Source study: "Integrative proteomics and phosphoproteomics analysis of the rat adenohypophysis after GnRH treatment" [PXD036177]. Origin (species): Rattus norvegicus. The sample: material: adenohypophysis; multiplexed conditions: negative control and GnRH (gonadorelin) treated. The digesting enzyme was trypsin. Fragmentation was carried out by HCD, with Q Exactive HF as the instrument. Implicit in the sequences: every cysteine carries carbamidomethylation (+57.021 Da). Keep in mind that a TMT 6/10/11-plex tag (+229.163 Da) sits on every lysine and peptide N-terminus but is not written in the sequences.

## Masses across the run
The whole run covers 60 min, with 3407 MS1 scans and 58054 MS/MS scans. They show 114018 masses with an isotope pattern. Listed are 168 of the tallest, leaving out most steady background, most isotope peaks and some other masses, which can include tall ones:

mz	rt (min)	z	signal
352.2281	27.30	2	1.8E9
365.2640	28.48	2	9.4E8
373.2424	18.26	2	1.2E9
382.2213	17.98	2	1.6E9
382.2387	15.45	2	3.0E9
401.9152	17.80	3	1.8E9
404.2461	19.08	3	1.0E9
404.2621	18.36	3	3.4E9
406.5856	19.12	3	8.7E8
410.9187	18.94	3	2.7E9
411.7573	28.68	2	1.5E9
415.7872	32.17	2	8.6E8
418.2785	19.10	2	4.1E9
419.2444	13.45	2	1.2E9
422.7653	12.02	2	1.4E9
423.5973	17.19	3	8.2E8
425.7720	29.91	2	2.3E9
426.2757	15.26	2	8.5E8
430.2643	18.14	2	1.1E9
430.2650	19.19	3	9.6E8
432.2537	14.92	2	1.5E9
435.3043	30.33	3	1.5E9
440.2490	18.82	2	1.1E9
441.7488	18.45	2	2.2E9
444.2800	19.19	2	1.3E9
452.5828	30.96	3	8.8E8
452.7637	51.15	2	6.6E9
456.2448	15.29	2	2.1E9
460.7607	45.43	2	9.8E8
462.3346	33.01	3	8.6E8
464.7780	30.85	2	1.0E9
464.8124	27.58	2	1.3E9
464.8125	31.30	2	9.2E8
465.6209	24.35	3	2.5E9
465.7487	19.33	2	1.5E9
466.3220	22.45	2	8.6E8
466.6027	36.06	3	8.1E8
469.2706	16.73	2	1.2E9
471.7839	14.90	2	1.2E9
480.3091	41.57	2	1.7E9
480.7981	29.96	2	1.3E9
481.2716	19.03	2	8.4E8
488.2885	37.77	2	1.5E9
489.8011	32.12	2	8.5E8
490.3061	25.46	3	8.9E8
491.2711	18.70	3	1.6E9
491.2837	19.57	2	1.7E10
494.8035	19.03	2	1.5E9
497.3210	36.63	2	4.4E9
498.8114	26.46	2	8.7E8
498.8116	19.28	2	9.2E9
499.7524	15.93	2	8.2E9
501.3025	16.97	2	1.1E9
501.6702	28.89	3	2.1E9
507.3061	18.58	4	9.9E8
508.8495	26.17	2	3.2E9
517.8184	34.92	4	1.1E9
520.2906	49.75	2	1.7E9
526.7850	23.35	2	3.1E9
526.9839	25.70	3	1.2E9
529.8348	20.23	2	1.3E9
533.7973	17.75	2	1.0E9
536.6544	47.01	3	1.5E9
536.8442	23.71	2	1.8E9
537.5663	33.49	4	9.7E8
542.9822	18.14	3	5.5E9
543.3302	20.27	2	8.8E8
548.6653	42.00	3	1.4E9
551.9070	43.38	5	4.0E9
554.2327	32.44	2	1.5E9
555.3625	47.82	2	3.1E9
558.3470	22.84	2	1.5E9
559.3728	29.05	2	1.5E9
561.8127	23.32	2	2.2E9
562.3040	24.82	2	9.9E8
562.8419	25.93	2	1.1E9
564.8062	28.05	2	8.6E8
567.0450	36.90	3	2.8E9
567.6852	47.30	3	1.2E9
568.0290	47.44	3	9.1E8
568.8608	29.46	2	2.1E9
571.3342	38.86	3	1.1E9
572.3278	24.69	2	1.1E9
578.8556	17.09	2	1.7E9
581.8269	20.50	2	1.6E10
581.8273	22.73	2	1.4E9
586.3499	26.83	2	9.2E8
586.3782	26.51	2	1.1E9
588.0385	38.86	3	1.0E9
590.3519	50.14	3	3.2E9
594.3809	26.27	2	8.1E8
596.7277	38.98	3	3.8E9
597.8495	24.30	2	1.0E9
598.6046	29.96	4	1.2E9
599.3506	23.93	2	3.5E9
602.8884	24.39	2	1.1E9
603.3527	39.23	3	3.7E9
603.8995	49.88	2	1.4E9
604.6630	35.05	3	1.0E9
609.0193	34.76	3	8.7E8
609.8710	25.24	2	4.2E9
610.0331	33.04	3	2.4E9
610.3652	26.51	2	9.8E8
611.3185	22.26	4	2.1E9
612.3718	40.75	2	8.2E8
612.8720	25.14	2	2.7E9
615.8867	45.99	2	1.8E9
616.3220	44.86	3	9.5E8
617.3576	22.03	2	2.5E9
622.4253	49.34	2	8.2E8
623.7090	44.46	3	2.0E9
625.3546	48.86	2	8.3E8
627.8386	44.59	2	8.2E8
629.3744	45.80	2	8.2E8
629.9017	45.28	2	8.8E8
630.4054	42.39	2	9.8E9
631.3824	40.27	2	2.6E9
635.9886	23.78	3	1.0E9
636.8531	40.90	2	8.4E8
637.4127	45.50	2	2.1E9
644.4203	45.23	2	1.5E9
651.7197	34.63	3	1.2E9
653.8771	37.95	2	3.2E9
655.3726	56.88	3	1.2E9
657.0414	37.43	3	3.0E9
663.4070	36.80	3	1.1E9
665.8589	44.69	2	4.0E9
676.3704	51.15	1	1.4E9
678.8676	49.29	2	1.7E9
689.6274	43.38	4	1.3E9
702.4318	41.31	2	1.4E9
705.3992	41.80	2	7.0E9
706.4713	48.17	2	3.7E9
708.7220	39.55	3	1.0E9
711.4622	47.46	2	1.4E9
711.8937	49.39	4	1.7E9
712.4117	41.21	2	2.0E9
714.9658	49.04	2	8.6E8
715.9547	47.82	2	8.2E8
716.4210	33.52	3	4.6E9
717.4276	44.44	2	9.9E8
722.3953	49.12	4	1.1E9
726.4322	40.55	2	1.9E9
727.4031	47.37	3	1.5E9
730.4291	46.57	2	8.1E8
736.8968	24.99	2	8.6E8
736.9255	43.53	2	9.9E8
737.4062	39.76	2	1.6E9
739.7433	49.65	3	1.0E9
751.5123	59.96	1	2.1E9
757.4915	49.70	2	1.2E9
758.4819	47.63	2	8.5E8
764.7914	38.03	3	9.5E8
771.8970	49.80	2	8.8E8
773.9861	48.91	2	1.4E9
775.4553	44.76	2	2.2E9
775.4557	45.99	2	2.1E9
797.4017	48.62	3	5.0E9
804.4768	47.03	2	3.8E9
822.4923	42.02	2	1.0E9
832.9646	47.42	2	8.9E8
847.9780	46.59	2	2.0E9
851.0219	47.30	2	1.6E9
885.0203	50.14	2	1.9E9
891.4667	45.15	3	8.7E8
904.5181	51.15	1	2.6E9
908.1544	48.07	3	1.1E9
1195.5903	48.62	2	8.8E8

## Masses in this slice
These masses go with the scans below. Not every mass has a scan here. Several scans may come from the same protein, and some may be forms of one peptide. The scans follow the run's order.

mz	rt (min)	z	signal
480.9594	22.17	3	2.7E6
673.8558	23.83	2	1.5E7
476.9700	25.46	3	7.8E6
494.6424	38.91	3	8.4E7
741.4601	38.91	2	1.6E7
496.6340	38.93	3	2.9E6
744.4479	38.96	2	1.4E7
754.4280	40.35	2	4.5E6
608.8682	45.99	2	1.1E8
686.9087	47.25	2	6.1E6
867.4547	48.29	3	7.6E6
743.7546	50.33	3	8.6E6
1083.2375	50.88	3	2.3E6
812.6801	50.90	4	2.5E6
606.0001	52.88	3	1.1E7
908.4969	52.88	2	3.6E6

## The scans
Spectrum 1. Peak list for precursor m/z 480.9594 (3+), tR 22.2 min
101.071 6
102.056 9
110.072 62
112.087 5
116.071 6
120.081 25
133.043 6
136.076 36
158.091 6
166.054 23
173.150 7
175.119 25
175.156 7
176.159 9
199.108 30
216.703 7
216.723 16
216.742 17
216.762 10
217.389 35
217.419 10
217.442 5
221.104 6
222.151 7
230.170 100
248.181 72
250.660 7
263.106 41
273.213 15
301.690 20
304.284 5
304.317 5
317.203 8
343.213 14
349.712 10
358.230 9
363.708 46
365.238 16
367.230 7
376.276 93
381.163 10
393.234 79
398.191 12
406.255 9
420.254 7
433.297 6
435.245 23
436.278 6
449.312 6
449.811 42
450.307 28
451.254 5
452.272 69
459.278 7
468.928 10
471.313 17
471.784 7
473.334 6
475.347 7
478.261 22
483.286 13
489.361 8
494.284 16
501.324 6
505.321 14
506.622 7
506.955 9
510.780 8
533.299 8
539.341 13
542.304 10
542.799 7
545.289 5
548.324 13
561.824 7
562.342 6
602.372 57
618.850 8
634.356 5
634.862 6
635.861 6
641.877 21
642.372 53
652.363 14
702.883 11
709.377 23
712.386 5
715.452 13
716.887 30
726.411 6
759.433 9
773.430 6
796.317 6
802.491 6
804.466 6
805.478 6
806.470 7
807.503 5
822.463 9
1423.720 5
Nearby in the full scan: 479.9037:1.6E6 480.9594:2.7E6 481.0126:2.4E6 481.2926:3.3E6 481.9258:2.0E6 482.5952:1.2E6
Ions assigned:
376.276	y1 +K
505.321	y2 +E
602.372	y3 +P
301.690	y3(2+)
715.452	y4 +L
358.230	y4(2+)
222.151	b2(2+) +GR
250.660	b3(2+) +G
726.411	b5 +PE
363.708	b5(2+)
420.254	b6(2+) +L
533.299	b8(2+) +PE
349.712	y4-17(2+)
483.286	b3-17
709.377	b5-17
822.463	b6-17
102.056	imm. E
112.087	imm. R-17
230.170	cleaved tag
Likeliest peptide: GRGPELPEK
Certainty: 99%

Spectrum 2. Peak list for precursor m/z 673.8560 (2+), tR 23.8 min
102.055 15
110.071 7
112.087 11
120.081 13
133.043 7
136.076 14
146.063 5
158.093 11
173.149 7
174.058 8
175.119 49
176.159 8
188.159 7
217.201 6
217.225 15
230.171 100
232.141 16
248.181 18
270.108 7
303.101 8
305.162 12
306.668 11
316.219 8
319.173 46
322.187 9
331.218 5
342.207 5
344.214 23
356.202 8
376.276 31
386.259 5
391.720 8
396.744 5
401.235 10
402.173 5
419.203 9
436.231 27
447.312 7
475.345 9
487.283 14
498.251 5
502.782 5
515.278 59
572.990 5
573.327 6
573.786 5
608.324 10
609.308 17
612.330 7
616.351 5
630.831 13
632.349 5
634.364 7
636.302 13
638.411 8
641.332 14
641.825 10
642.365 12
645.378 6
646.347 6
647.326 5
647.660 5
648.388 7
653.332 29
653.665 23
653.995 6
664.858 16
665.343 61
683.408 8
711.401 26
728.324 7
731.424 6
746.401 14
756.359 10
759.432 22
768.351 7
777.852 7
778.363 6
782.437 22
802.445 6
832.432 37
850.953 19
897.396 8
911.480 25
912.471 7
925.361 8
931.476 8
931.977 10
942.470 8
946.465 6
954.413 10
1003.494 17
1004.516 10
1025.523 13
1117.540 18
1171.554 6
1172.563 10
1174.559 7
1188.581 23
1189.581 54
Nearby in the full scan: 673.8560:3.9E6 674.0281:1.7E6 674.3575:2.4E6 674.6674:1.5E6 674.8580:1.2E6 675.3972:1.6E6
Ions assigned:
175.119	y1 +R
322.187	y2 +F
436.231	y3 +N
832.432	y7
1003.494	y9 +GN
344.214	b1 +N
401.235	b2 +G
515.278	b3 +N
612.330	b4 +P
711.401	b5 +V
782.437	b6 +A
911.480	b7 +E
1025.523	b8 +N
158.093	y1-17
305.162	y2-17
419.203	y3-17
498.251	b3-17
316.219	a1
487.283	a3
683.408	a5
665.343	precursor-17(2+)
102.055	imm. E
112.087	imm. R-17
120.081	imm. F
230.171	cleaved tag
Likeliest peptide: NGNPVAENFR
Certainty: 99%

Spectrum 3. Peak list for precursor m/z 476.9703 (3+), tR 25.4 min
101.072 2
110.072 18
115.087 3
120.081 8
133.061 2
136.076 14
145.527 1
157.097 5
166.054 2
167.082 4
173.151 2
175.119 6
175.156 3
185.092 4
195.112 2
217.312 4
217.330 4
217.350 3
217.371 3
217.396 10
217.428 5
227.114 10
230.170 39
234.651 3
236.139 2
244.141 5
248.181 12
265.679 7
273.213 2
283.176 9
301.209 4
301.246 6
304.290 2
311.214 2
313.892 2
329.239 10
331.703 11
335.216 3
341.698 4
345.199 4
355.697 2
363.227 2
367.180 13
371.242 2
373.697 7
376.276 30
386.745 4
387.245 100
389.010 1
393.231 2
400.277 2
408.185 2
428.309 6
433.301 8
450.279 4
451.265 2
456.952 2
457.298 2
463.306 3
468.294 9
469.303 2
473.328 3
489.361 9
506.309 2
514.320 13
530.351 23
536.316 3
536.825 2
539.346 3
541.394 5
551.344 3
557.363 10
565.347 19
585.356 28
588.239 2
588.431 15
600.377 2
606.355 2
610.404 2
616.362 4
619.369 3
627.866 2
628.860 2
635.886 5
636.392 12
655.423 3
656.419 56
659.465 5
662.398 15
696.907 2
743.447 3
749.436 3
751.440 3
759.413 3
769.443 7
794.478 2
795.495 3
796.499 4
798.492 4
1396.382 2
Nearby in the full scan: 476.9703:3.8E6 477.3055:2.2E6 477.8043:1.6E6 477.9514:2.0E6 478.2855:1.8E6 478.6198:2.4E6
Ions assigned:
376.276	y1 +K
433.301	y2 +G
530.351	y3 +P
265.679	y3(2+)
387.245	y5(2+) +SR
329.239	b1 +V
428.309	b2 +V
541.394	b3 +L
656.419	b4 +D
743.447	b5 +S
450.279	b6(2+) +R
335.216	y4-17(2+)
301.246	a1
230.170	cleaved tag
Likeliest peptide: VVLDSRPGK
Certainty: 99%

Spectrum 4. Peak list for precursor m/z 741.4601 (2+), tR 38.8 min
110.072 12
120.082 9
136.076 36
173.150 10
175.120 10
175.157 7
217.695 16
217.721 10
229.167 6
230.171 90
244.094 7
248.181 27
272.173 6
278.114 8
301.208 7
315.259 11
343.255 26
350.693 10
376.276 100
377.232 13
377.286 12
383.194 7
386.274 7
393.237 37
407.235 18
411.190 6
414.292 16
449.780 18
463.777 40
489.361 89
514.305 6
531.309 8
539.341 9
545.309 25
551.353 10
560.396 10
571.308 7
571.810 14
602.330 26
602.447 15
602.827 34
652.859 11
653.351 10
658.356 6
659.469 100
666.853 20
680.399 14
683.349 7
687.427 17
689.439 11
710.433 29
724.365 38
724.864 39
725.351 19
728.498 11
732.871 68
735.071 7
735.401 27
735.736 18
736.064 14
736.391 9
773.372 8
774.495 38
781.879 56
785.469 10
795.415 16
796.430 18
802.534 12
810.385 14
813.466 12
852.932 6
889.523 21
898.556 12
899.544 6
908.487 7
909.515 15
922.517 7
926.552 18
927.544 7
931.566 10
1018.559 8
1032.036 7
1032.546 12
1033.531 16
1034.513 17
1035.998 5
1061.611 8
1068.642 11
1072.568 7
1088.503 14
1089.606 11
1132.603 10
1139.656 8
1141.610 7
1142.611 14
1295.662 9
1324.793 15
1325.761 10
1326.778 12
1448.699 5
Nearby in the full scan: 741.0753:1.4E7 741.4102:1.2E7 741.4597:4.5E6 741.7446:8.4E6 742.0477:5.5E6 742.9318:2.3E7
Ions assigned:
376.276	y1 +K
489.361	y2 +L
560.396	y3 +A
689.439	y4 +E
802.534	y5 +I
931.566	y6 +E
1068.642	y7 +H
1139.656	y8 +A
343.255	b1 +L
414.292	b2 +A
551.353	b3 +H
680.399	b4 +E
922.517	b6 +IE
315.259	a1
110.072	imm. H
230.171	cleaved tag
Likeliest peptide: LAHEIEALK
Certainty: 99%

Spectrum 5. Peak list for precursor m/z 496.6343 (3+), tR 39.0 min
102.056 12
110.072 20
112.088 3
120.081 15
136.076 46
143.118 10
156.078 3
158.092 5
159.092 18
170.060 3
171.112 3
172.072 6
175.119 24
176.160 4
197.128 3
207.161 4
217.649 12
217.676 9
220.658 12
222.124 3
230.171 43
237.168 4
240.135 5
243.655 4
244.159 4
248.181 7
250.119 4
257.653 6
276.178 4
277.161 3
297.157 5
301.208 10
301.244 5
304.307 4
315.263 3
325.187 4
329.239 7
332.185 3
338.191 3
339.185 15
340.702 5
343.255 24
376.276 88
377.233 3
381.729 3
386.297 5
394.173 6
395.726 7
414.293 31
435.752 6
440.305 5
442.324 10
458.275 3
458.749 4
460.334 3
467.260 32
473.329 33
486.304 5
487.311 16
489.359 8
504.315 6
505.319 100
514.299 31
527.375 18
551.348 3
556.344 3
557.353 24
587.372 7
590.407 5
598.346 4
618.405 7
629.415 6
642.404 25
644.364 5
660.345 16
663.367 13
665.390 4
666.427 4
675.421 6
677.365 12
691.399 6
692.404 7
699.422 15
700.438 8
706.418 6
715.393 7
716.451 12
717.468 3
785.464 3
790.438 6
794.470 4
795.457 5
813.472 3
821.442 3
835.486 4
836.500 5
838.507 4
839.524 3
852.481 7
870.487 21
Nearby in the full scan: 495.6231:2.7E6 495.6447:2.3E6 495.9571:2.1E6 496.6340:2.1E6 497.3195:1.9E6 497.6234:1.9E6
Ions assigned:
376.276	y1 +K
505.319	y2 +E
618.405	y3 +L
675.421	y4 +G
301.208	b1 +A
414.293	b2 +I
527.375	b3 +L
642.404	b4 +D
699.422	b5 +G
813.472	b6 +N
870.487	b7 +G
487.311	y2-18
244.159	y2-18(2+)
795.457	b6-18
852.481	b7-18
386.297	a2
102.056	imm. E
230.171	cleaved tag
Likeliest peptide: AILDGNGLEK
Certainty: 99%

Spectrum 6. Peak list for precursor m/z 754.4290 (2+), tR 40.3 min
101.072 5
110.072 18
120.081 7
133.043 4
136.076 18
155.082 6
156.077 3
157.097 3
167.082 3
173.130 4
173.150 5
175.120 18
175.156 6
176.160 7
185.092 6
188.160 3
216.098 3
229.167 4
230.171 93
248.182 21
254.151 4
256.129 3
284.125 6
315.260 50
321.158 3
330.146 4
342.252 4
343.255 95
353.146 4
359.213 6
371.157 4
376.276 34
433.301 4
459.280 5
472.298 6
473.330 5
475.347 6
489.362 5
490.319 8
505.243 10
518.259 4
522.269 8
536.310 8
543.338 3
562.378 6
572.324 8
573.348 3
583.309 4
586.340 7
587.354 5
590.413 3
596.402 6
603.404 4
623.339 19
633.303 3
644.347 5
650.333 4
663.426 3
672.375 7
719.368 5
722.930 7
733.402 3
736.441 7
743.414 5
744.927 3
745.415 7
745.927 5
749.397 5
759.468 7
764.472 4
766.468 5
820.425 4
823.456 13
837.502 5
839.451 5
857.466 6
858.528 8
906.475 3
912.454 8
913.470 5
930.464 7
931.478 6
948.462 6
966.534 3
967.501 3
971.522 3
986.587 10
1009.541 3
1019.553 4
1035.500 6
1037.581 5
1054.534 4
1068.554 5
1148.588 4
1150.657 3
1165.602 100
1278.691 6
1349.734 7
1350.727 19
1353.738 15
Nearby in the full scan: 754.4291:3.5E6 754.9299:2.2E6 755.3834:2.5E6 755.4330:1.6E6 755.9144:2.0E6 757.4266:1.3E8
Ions assigned:
175.120	y1 +R
522.269	y4 +PSY
650.333	y5 +Q
749.397	y6 +V
912.454	y7 +Y
1068.554	y9 +GV
1165.602	y10 +P
583.309	y10(2+)
343.255	b1 +L
596.402	b4 +PGV
759.468	b5 +Y
858.528	b6 +V
986.587	b7 +Q
321.158	y2-17
505.243	y4-17
633.303	y5-17
1148.588	y10-17
315.260	a1
745.415	precursor-18(2+)
745.927	precursor-17(2+)
254.151	internal PGV
644.347	internal PGVYVQ
101.072	imm. Q
136.076	imm. Y
230.171	cleaved tag
Likeliest peptide: LPGVYVQPSYR
Certainty: 99%

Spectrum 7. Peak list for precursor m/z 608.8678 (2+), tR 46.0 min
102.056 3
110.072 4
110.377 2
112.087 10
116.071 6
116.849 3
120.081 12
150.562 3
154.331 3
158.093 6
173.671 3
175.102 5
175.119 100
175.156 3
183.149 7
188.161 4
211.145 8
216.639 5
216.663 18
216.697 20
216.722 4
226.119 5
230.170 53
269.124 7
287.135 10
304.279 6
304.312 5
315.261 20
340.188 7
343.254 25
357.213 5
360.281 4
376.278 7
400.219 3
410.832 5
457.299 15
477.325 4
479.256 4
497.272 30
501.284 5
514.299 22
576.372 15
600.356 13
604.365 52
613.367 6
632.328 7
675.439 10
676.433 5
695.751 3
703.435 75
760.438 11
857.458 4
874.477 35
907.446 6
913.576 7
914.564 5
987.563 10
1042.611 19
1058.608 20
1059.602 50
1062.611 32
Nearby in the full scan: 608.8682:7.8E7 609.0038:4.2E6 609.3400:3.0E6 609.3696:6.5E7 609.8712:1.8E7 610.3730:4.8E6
Ions assigned:
175.119	y1 +R
514.299	y4 +PLE
613.367	y5 +V
760.438	y6 +F
874.477	y7 +N
343.254	b1 +L
457.299	b2 +N
604.365	b3 +F
703.435	b4 +V
913.576	b6 +PL
1042.611	b7 +E
158.093	y1-17
287.135	y2-17
400.219	y3-17
497.272	y4-17
857.458	y7-17
315.261	a1
576.372	a3
675.439	a4
600.356	precursor-17(2+)
183.149	internal PL-28
211.145	internal PL
340.188	internal PLE
102.056	imm. E
112.087	imm. R-17
120.081	imm. F
230.170	cleaved tag
Likeliest peptide: LNFVPLER
Certainty: 99%

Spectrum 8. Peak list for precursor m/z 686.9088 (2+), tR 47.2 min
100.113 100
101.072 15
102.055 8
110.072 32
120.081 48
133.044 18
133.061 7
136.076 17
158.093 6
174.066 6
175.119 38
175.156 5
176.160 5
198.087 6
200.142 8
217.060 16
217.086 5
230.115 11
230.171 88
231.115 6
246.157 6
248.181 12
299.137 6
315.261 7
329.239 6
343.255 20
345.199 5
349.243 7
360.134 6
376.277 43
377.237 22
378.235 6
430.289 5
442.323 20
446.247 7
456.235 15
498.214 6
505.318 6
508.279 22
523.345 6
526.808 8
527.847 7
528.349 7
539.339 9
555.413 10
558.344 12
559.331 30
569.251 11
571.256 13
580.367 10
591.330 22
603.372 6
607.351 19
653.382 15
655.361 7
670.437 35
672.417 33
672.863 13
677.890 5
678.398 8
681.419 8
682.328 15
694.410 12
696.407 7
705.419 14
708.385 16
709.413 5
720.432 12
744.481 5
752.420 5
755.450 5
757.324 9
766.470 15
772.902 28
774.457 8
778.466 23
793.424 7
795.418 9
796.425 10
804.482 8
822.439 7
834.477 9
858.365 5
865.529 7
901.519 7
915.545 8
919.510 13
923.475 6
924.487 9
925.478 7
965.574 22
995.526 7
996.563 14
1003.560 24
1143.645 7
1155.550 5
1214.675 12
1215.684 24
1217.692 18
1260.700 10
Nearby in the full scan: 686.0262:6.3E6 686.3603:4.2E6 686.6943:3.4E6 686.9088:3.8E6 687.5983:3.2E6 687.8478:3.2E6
Ions assigned:
376.277	y1 +K
539.339	y2 +Y
653.382	y3 +N
766.470	y4 +L
865.529	y5 +V
996.563	y6 +M
377.237	b1 +F
508.279	b2 +M
607.351	b3 +V
720.432	b4 +L
834.477	b5 +N
349.243	a1
678.398	precursor-17(2+)
120.081	imm. F
136.076	imm. Y
230.171	cleaved tag
Likeliest peptide: FMVLNYK
Certainty: 99%
Probable second peptide in the scan: DTLITQCAQILACYR [z=3] - y1 175.119, b2 446.247, y3 498.214, b3 559.331, y4 569.251, b4 672.417, y6 795.418, b6 901.519, y7 923.475

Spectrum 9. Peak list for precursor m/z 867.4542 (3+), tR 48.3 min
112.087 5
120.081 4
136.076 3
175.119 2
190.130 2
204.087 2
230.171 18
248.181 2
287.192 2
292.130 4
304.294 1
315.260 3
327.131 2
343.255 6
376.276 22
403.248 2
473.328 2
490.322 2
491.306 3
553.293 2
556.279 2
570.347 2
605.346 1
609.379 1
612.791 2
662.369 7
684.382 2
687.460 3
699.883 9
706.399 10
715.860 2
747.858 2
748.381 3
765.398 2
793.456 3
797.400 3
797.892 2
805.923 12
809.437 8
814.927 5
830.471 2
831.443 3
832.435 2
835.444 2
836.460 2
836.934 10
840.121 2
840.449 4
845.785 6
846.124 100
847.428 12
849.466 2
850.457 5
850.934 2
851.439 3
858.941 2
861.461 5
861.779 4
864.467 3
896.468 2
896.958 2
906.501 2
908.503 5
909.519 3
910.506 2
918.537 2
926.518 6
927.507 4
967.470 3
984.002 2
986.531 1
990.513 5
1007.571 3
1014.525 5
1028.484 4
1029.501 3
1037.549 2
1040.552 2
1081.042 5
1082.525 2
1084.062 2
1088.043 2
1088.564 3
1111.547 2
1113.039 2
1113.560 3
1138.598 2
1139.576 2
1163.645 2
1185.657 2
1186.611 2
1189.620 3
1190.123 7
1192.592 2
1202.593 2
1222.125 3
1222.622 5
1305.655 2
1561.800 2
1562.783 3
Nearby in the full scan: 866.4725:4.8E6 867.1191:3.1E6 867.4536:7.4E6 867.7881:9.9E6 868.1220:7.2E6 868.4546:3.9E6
Ions assigned: none
Likeliest peptide: unassigned

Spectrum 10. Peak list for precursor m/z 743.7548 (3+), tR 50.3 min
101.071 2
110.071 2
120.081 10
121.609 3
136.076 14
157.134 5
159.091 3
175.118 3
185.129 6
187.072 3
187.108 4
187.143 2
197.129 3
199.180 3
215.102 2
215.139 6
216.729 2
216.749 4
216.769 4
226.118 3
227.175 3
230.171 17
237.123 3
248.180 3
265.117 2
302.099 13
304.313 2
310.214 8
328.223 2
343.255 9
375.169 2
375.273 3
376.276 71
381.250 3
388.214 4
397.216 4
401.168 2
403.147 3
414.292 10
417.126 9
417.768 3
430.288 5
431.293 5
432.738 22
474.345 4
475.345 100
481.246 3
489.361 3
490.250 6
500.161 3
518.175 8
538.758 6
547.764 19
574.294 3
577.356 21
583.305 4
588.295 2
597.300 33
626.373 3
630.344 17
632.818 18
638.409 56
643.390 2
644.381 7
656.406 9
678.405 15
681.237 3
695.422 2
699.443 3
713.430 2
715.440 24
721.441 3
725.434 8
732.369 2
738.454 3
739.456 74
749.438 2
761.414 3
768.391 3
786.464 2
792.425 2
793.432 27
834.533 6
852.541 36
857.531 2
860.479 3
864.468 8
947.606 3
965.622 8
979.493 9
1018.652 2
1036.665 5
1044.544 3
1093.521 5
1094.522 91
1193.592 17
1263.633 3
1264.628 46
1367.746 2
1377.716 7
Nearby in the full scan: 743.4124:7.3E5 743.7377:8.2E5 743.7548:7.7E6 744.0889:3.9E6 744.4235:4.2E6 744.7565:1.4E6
Ions assigned:
376.276	y1 +K
475.345	y2 +V
638.409	y3 +Y
739.456	y4 +T
852.541	y5 +L
965.622	y6 +I
1036.665	y7 +A
343.255	b1 +I
414.292	b2 +A
577.356	b3 +Y
678.405	b4 +T
793.432	b5 +D
864.468	b6 +A
979.493	b7 +D
1094.522	b8 +D
1193.592	b9 +V
1264.628	b10 +A
1377.716	b11 +I
721.441	y4-18
834.533	y5-18
417.768	y5-18(2+)
947.606	y6-18
1018.652	y7-18
157.134	internal AI-28
185.129	internal AI
187.072	internal DA
187.108	internal DV-28
187.143	internal LT-28
197.129	internal LT-18
199.180	internal IL-28
215.102	internal DV
215.139	internal LT
227.175	internal IL
237.123	internal YT-28
265.117	internal YT
302.099	internal DAD
310.214	internal ILT-18
328.223	internal ILT
401.168	internal ADDV
403.147	internal TDAD
417.126	internal DADD
136.076	imm. Y
230.171	cleaved tag
Likeliest peptide: IAYTDADDVAILTYVK
Certainty: 99%

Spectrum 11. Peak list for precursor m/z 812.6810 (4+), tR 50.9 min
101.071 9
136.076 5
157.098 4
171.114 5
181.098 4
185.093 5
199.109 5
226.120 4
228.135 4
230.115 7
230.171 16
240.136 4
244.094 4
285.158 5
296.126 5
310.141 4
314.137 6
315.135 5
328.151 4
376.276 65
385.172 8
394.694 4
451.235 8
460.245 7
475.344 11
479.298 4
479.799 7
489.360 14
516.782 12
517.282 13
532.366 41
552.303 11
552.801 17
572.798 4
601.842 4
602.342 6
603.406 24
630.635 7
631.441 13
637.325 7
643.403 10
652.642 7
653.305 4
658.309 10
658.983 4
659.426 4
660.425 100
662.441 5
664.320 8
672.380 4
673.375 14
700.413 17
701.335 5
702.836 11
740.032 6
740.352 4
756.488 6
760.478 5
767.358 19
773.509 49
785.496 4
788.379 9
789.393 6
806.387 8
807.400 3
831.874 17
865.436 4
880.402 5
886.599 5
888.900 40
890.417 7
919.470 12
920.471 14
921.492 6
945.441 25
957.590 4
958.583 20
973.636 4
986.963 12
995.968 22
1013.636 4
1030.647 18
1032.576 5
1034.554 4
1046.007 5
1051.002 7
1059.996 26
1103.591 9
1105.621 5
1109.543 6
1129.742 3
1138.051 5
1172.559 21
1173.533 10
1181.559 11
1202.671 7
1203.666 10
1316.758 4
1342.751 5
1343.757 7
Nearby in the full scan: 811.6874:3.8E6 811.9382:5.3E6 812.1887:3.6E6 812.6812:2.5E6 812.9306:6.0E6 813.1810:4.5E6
Ions assigned:
376.276	y1 +K
489.360	y2 +L
603.406	y3 +N
660.425	y4 +G
773.509	y5 +L
886.599	y6 +I
973.636	y7 +S
1030.647	y8 +G
673.375	b4
572.798	b8(2+)
702.836	b10(2+) +EM
767.358	b11(2+) +E
831.874	b12(2+) +E
888.900	b13(2+) +N
945.441	b14(2+) +L
995.968	b15(2+) +T
1059.996	b16(2+) +Q
1109.543	b17(2+) +V
1138.051	b18(2+) +G
1181.559	b19(2+) +S
643.403	y4-17
756.488	y5-17
986.963	b15-18(2+)
1051.002	b16-18(2+)
1172.559	b19-18(2+)
157.098	internal VG
171.114	internal LG
228.135	internal NL
230.115	internal TQ
244.094	internal EN
285.158	internal QVG
101.071	imm. Q
230.171	cleaved tag
Likeliest peptide: ITNDAREDEMEENLTQVGSILGNLK
Certainty: 99%
Probable second peptide in the scan: GDGPYSLIAVINSAQDAPSEAPTEVGVK [z=4] - y2 475.344, y3 532.366, y5 760.478, b6 806.387, b7 919.470, y7 958.583, b9 1103.591, b10 1202.671, y11 1342.751

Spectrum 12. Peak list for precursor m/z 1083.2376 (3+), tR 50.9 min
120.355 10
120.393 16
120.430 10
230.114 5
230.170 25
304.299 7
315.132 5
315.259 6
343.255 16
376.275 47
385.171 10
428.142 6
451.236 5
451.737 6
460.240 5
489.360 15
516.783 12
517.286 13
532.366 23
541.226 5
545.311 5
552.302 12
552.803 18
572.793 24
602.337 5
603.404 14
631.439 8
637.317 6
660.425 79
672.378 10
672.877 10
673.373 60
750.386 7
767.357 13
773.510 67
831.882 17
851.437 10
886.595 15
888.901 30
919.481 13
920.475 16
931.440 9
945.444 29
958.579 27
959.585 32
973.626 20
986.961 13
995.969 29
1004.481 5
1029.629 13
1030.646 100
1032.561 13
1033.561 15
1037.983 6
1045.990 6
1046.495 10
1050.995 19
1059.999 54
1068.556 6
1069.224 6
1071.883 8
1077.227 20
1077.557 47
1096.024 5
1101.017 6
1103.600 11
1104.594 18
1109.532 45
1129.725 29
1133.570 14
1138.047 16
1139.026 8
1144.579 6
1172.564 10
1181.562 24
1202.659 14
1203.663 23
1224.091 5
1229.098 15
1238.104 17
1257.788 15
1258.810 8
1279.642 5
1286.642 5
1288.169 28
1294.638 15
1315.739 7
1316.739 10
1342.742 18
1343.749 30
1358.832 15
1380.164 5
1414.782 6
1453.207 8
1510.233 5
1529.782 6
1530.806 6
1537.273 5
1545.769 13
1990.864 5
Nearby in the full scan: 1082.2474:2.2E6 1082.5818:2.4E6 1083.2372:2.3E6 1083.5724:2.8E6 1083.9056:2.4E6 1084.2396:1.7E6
The same neutral mass as scan 11, at another charge and at about the same time. Shared peaks include scan 11's y1, y2, y3, y4, y5, y6, y7 and y8.
Ions assigned:
376.275	y1 +K
489.360	y2 +L
603.404	y3 +N
660.425	y4 +G
773.510	y5 +L
886.595	y6 +I
973.626	y7 +S
1030.646	y8 +G
1129.725	y9 +V
1257.788	y10 +Q
1358.832	y11 +T
1288.169	y21(2+)
1453.207	y24(2+) +TND
343.255	b1 +I
673.373	b4 +TND
1144.579	b8
572.793	b8(2+)
637.317	b9(2+) +E
767.357	b11(2+) +ME
831.882	b12(2+) +E
888.901	b13(2+) +N
945.444	b14(2+) +L
995.969	b15(2+) +T
1059.999	b16(2+) +Q
1109.532	b17(2+) +V
1138.047	b18(2+) +G
1181.562	b19(2+) +S
1238.104	b20(2+) +I
1294.638	b21(2+) +L
1380.164	b23(2+) +GN
1279.642	y21-17(2+)
986.961	b15-18(2+)
1050.995	b16-18(2+)
1101.017	b17-17(2+)
1172.564	b19-18(2+)
1229.098	b20-18(2+)
315.259	a1
1077.227	precursor-18(3+)
1077.557	precursor-17(3+)
230.114	internal TQ
230.170	cleaved tag
Likeliest peptide: ITNDAREDEMEENLTQVGSILGNLK
Certainty: 99%
Probable second peptide in the scan: GDGPYSLIAVINSAQDAPSEAPTEVGVK [z=3] - y3 532.366, y4 631.439, b7 919.481, y7 958.579, b8 1032.561, b9 1103.600, b10 1202.659, y11 1342.742

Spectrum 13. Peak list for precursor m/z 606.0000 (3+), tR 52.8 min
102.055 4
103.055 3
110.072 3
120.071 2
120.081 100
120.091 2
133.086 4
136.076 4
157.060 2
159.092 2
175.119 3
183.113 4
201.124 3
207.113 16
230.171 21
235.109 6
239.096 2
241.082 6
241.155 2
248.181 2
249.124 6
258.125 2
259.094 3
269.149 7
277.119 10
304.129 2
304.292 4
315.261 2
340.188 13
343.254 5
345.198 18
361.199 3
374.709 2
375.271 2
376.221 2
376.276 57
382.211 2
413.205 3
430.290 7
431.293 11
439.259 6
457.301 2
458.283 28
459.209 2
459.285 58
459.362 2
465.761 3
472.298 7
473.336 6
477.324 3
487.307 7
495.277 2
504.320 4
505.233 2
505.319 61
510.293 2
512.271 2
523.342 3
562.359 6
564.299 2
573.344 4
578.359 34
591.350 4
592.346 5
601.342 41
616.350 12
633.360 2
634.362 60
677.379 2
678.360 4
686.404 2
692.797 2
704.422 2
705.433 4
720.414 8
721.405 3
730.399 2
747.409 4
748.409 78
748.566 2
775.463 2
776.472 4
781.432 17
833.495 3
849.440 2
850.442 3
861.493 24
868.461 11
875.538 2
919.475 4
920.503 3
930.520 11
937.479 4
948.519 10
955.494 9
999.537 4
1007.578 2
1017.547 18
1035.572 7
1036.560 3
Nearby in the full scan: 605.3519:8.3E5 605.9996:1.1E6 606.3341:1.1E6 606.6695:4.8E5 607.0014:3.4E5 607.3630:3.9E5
Ions assigned:
376.276	y1 +K
505.319	y2 +E
634.362	y3 +E
781.432	y4 +F
868.461	y5 +S
955.494	y6 +S
343.254	b1 +I
472.298	b2 +E
601.342	b3 +E
748.409	b4 +F
861.493	b5 +L
948.519	b6 +S
487.307	y2-18
616.350	y3-18
382.211	y4-18(2+)
937.479	y6-18
730.399	b4-18
930.520	b6-18
1017.547	b7-18
315.261	a1
573.344	a3
720.414	a4
833.495	a5
183.113	internal LS-18
201.124	internal LS
207.113	internal SF-28
235.109	internal SF
241.082	internal EE-18
249.124	internal EF-28
259.094	internal EE
277.119	internal EF
102.055	imm. E
120.081	imm. F
230.171	cleaved tag
Likeliest peptide: IEEFLSSFEEK
Certainty: 99%

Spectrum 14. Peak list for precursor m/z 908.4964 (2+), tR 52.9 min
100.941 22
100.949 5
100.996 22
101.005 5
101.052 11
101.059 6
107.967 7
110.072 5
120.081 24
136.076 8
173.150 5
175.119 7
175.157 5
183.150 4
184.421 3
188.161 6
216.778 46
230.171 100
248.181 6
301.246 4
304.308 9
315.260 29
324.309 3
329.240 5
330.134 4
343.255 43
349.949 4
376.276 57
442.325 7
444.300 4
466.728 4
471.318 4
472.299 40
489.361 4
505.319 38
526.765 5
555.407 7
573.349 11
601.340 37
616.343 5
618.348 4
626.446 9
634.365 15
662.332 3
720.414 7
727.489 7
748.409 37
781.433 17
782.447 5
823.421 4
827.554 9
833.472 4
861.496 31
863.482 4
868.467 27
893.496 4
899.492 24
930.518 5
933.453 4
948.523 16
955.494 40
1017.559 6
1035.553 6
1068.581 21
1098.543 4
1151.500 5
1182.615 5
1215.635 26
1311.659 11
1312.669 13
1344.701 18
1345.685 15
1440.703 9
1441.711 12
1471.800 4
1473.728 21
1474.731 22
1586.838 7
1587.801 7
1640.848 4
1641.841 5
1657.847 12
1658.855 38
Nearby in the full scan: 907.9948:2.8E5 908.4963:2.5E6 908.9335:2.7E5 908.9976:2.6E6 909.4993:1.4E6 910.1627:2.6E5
The same neutral mass as scan 13, in a different charge state and at about the same time. Shared peaks include that scan's b5, b6, y1, y2, y3, y4, y5 and y6.
Ions assigned:
376.276	y1 +K
505.319	y2 +E
634.365	y3 +E
781.433	y4 +F
868.467	y5 +S
955.494	y6 +S
1068.581	y7 +L
1215.635	y8 +F
1344.701	y9 +E
1473.728	y10 +E
343.255	b1 +I
472.299	b2 +E
601.340	b3 +E
748.409	b4 +F
861.496	b5 +L
948.523	b6 +S
1035.553	b7 +S
1182.615	b8 +F
1311.659	b9 +E
1440.703	b10 +E
616.343	y3-18
930.518	b6-18
1017.559	b7-18
315.260	a1
444.300	a2
573.349	a3
720.414	a4
899.492	precursor-18(2+)
120.081	imm. F
230.171	cleaved tag
1312.669	b9 isotope
1441.711	b10 isotope
1474.731	y10 isotope
Likeliest peptide: IEEFLSSFEEK
Certainty: 99%

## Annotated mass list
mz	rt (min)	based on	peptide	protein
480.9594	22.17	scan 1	GRGPELPEK	Zc3h13
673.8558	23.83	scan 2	NGNPVAENFR	Ptgr2
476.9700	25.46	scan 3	VVLDSRPGK	Ptgr2
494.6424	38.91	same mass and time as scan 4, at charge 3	LAHEIEALK	Nrdc
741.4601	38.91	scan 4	LAHEIEALK	Nrdc
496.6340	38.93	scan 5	AILDGNGLEK	Ptgr2
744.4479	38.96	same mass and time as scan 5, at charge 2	AILDGNGLEK	Ptgr2
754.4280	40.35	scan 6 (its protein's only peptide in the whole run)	LPGVYVQPSYR	Aktip (rests on one peptide)
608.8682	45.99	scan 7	LNFVPLER	Nrdc
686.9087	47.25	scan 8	FMVLNYK	Ptgr2
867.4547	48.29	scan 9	unknown	-
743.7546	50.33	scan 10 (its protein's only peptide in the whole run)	IAYTDADDVAILTYVK	Terf2ip (rests on one peptide)
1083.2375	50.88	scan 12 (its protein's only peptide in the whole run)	ITNDAREDEMEENLTQVGSILGNLK	Snap23 (rests on one peptide)
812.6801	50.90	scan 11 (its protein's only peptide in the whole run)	ITNDAREDEMEENLTQVGSILGNLK	Snap23 (rests on one peptide)
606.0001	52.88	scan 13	IEEFLSSFEEK	Nrdc
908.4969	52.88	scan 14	IEEFLSSFEEK	Nrdc

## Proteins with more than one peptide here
- Scans 2, 3, 5 and 8: 4 peptides of Prostaglandin reductase 2 (Ptgr2, Q5BK81). These scans cover residues 6-24, 107-116 and 287-293 of its 351 residues.
- Scans 4, 7, 13 and 14: 3 peptides of Nardilysin (Nrdc, P47245). These scans cover residues 892-899, 1006-1016 and 1064-1072 of its 1161 residues.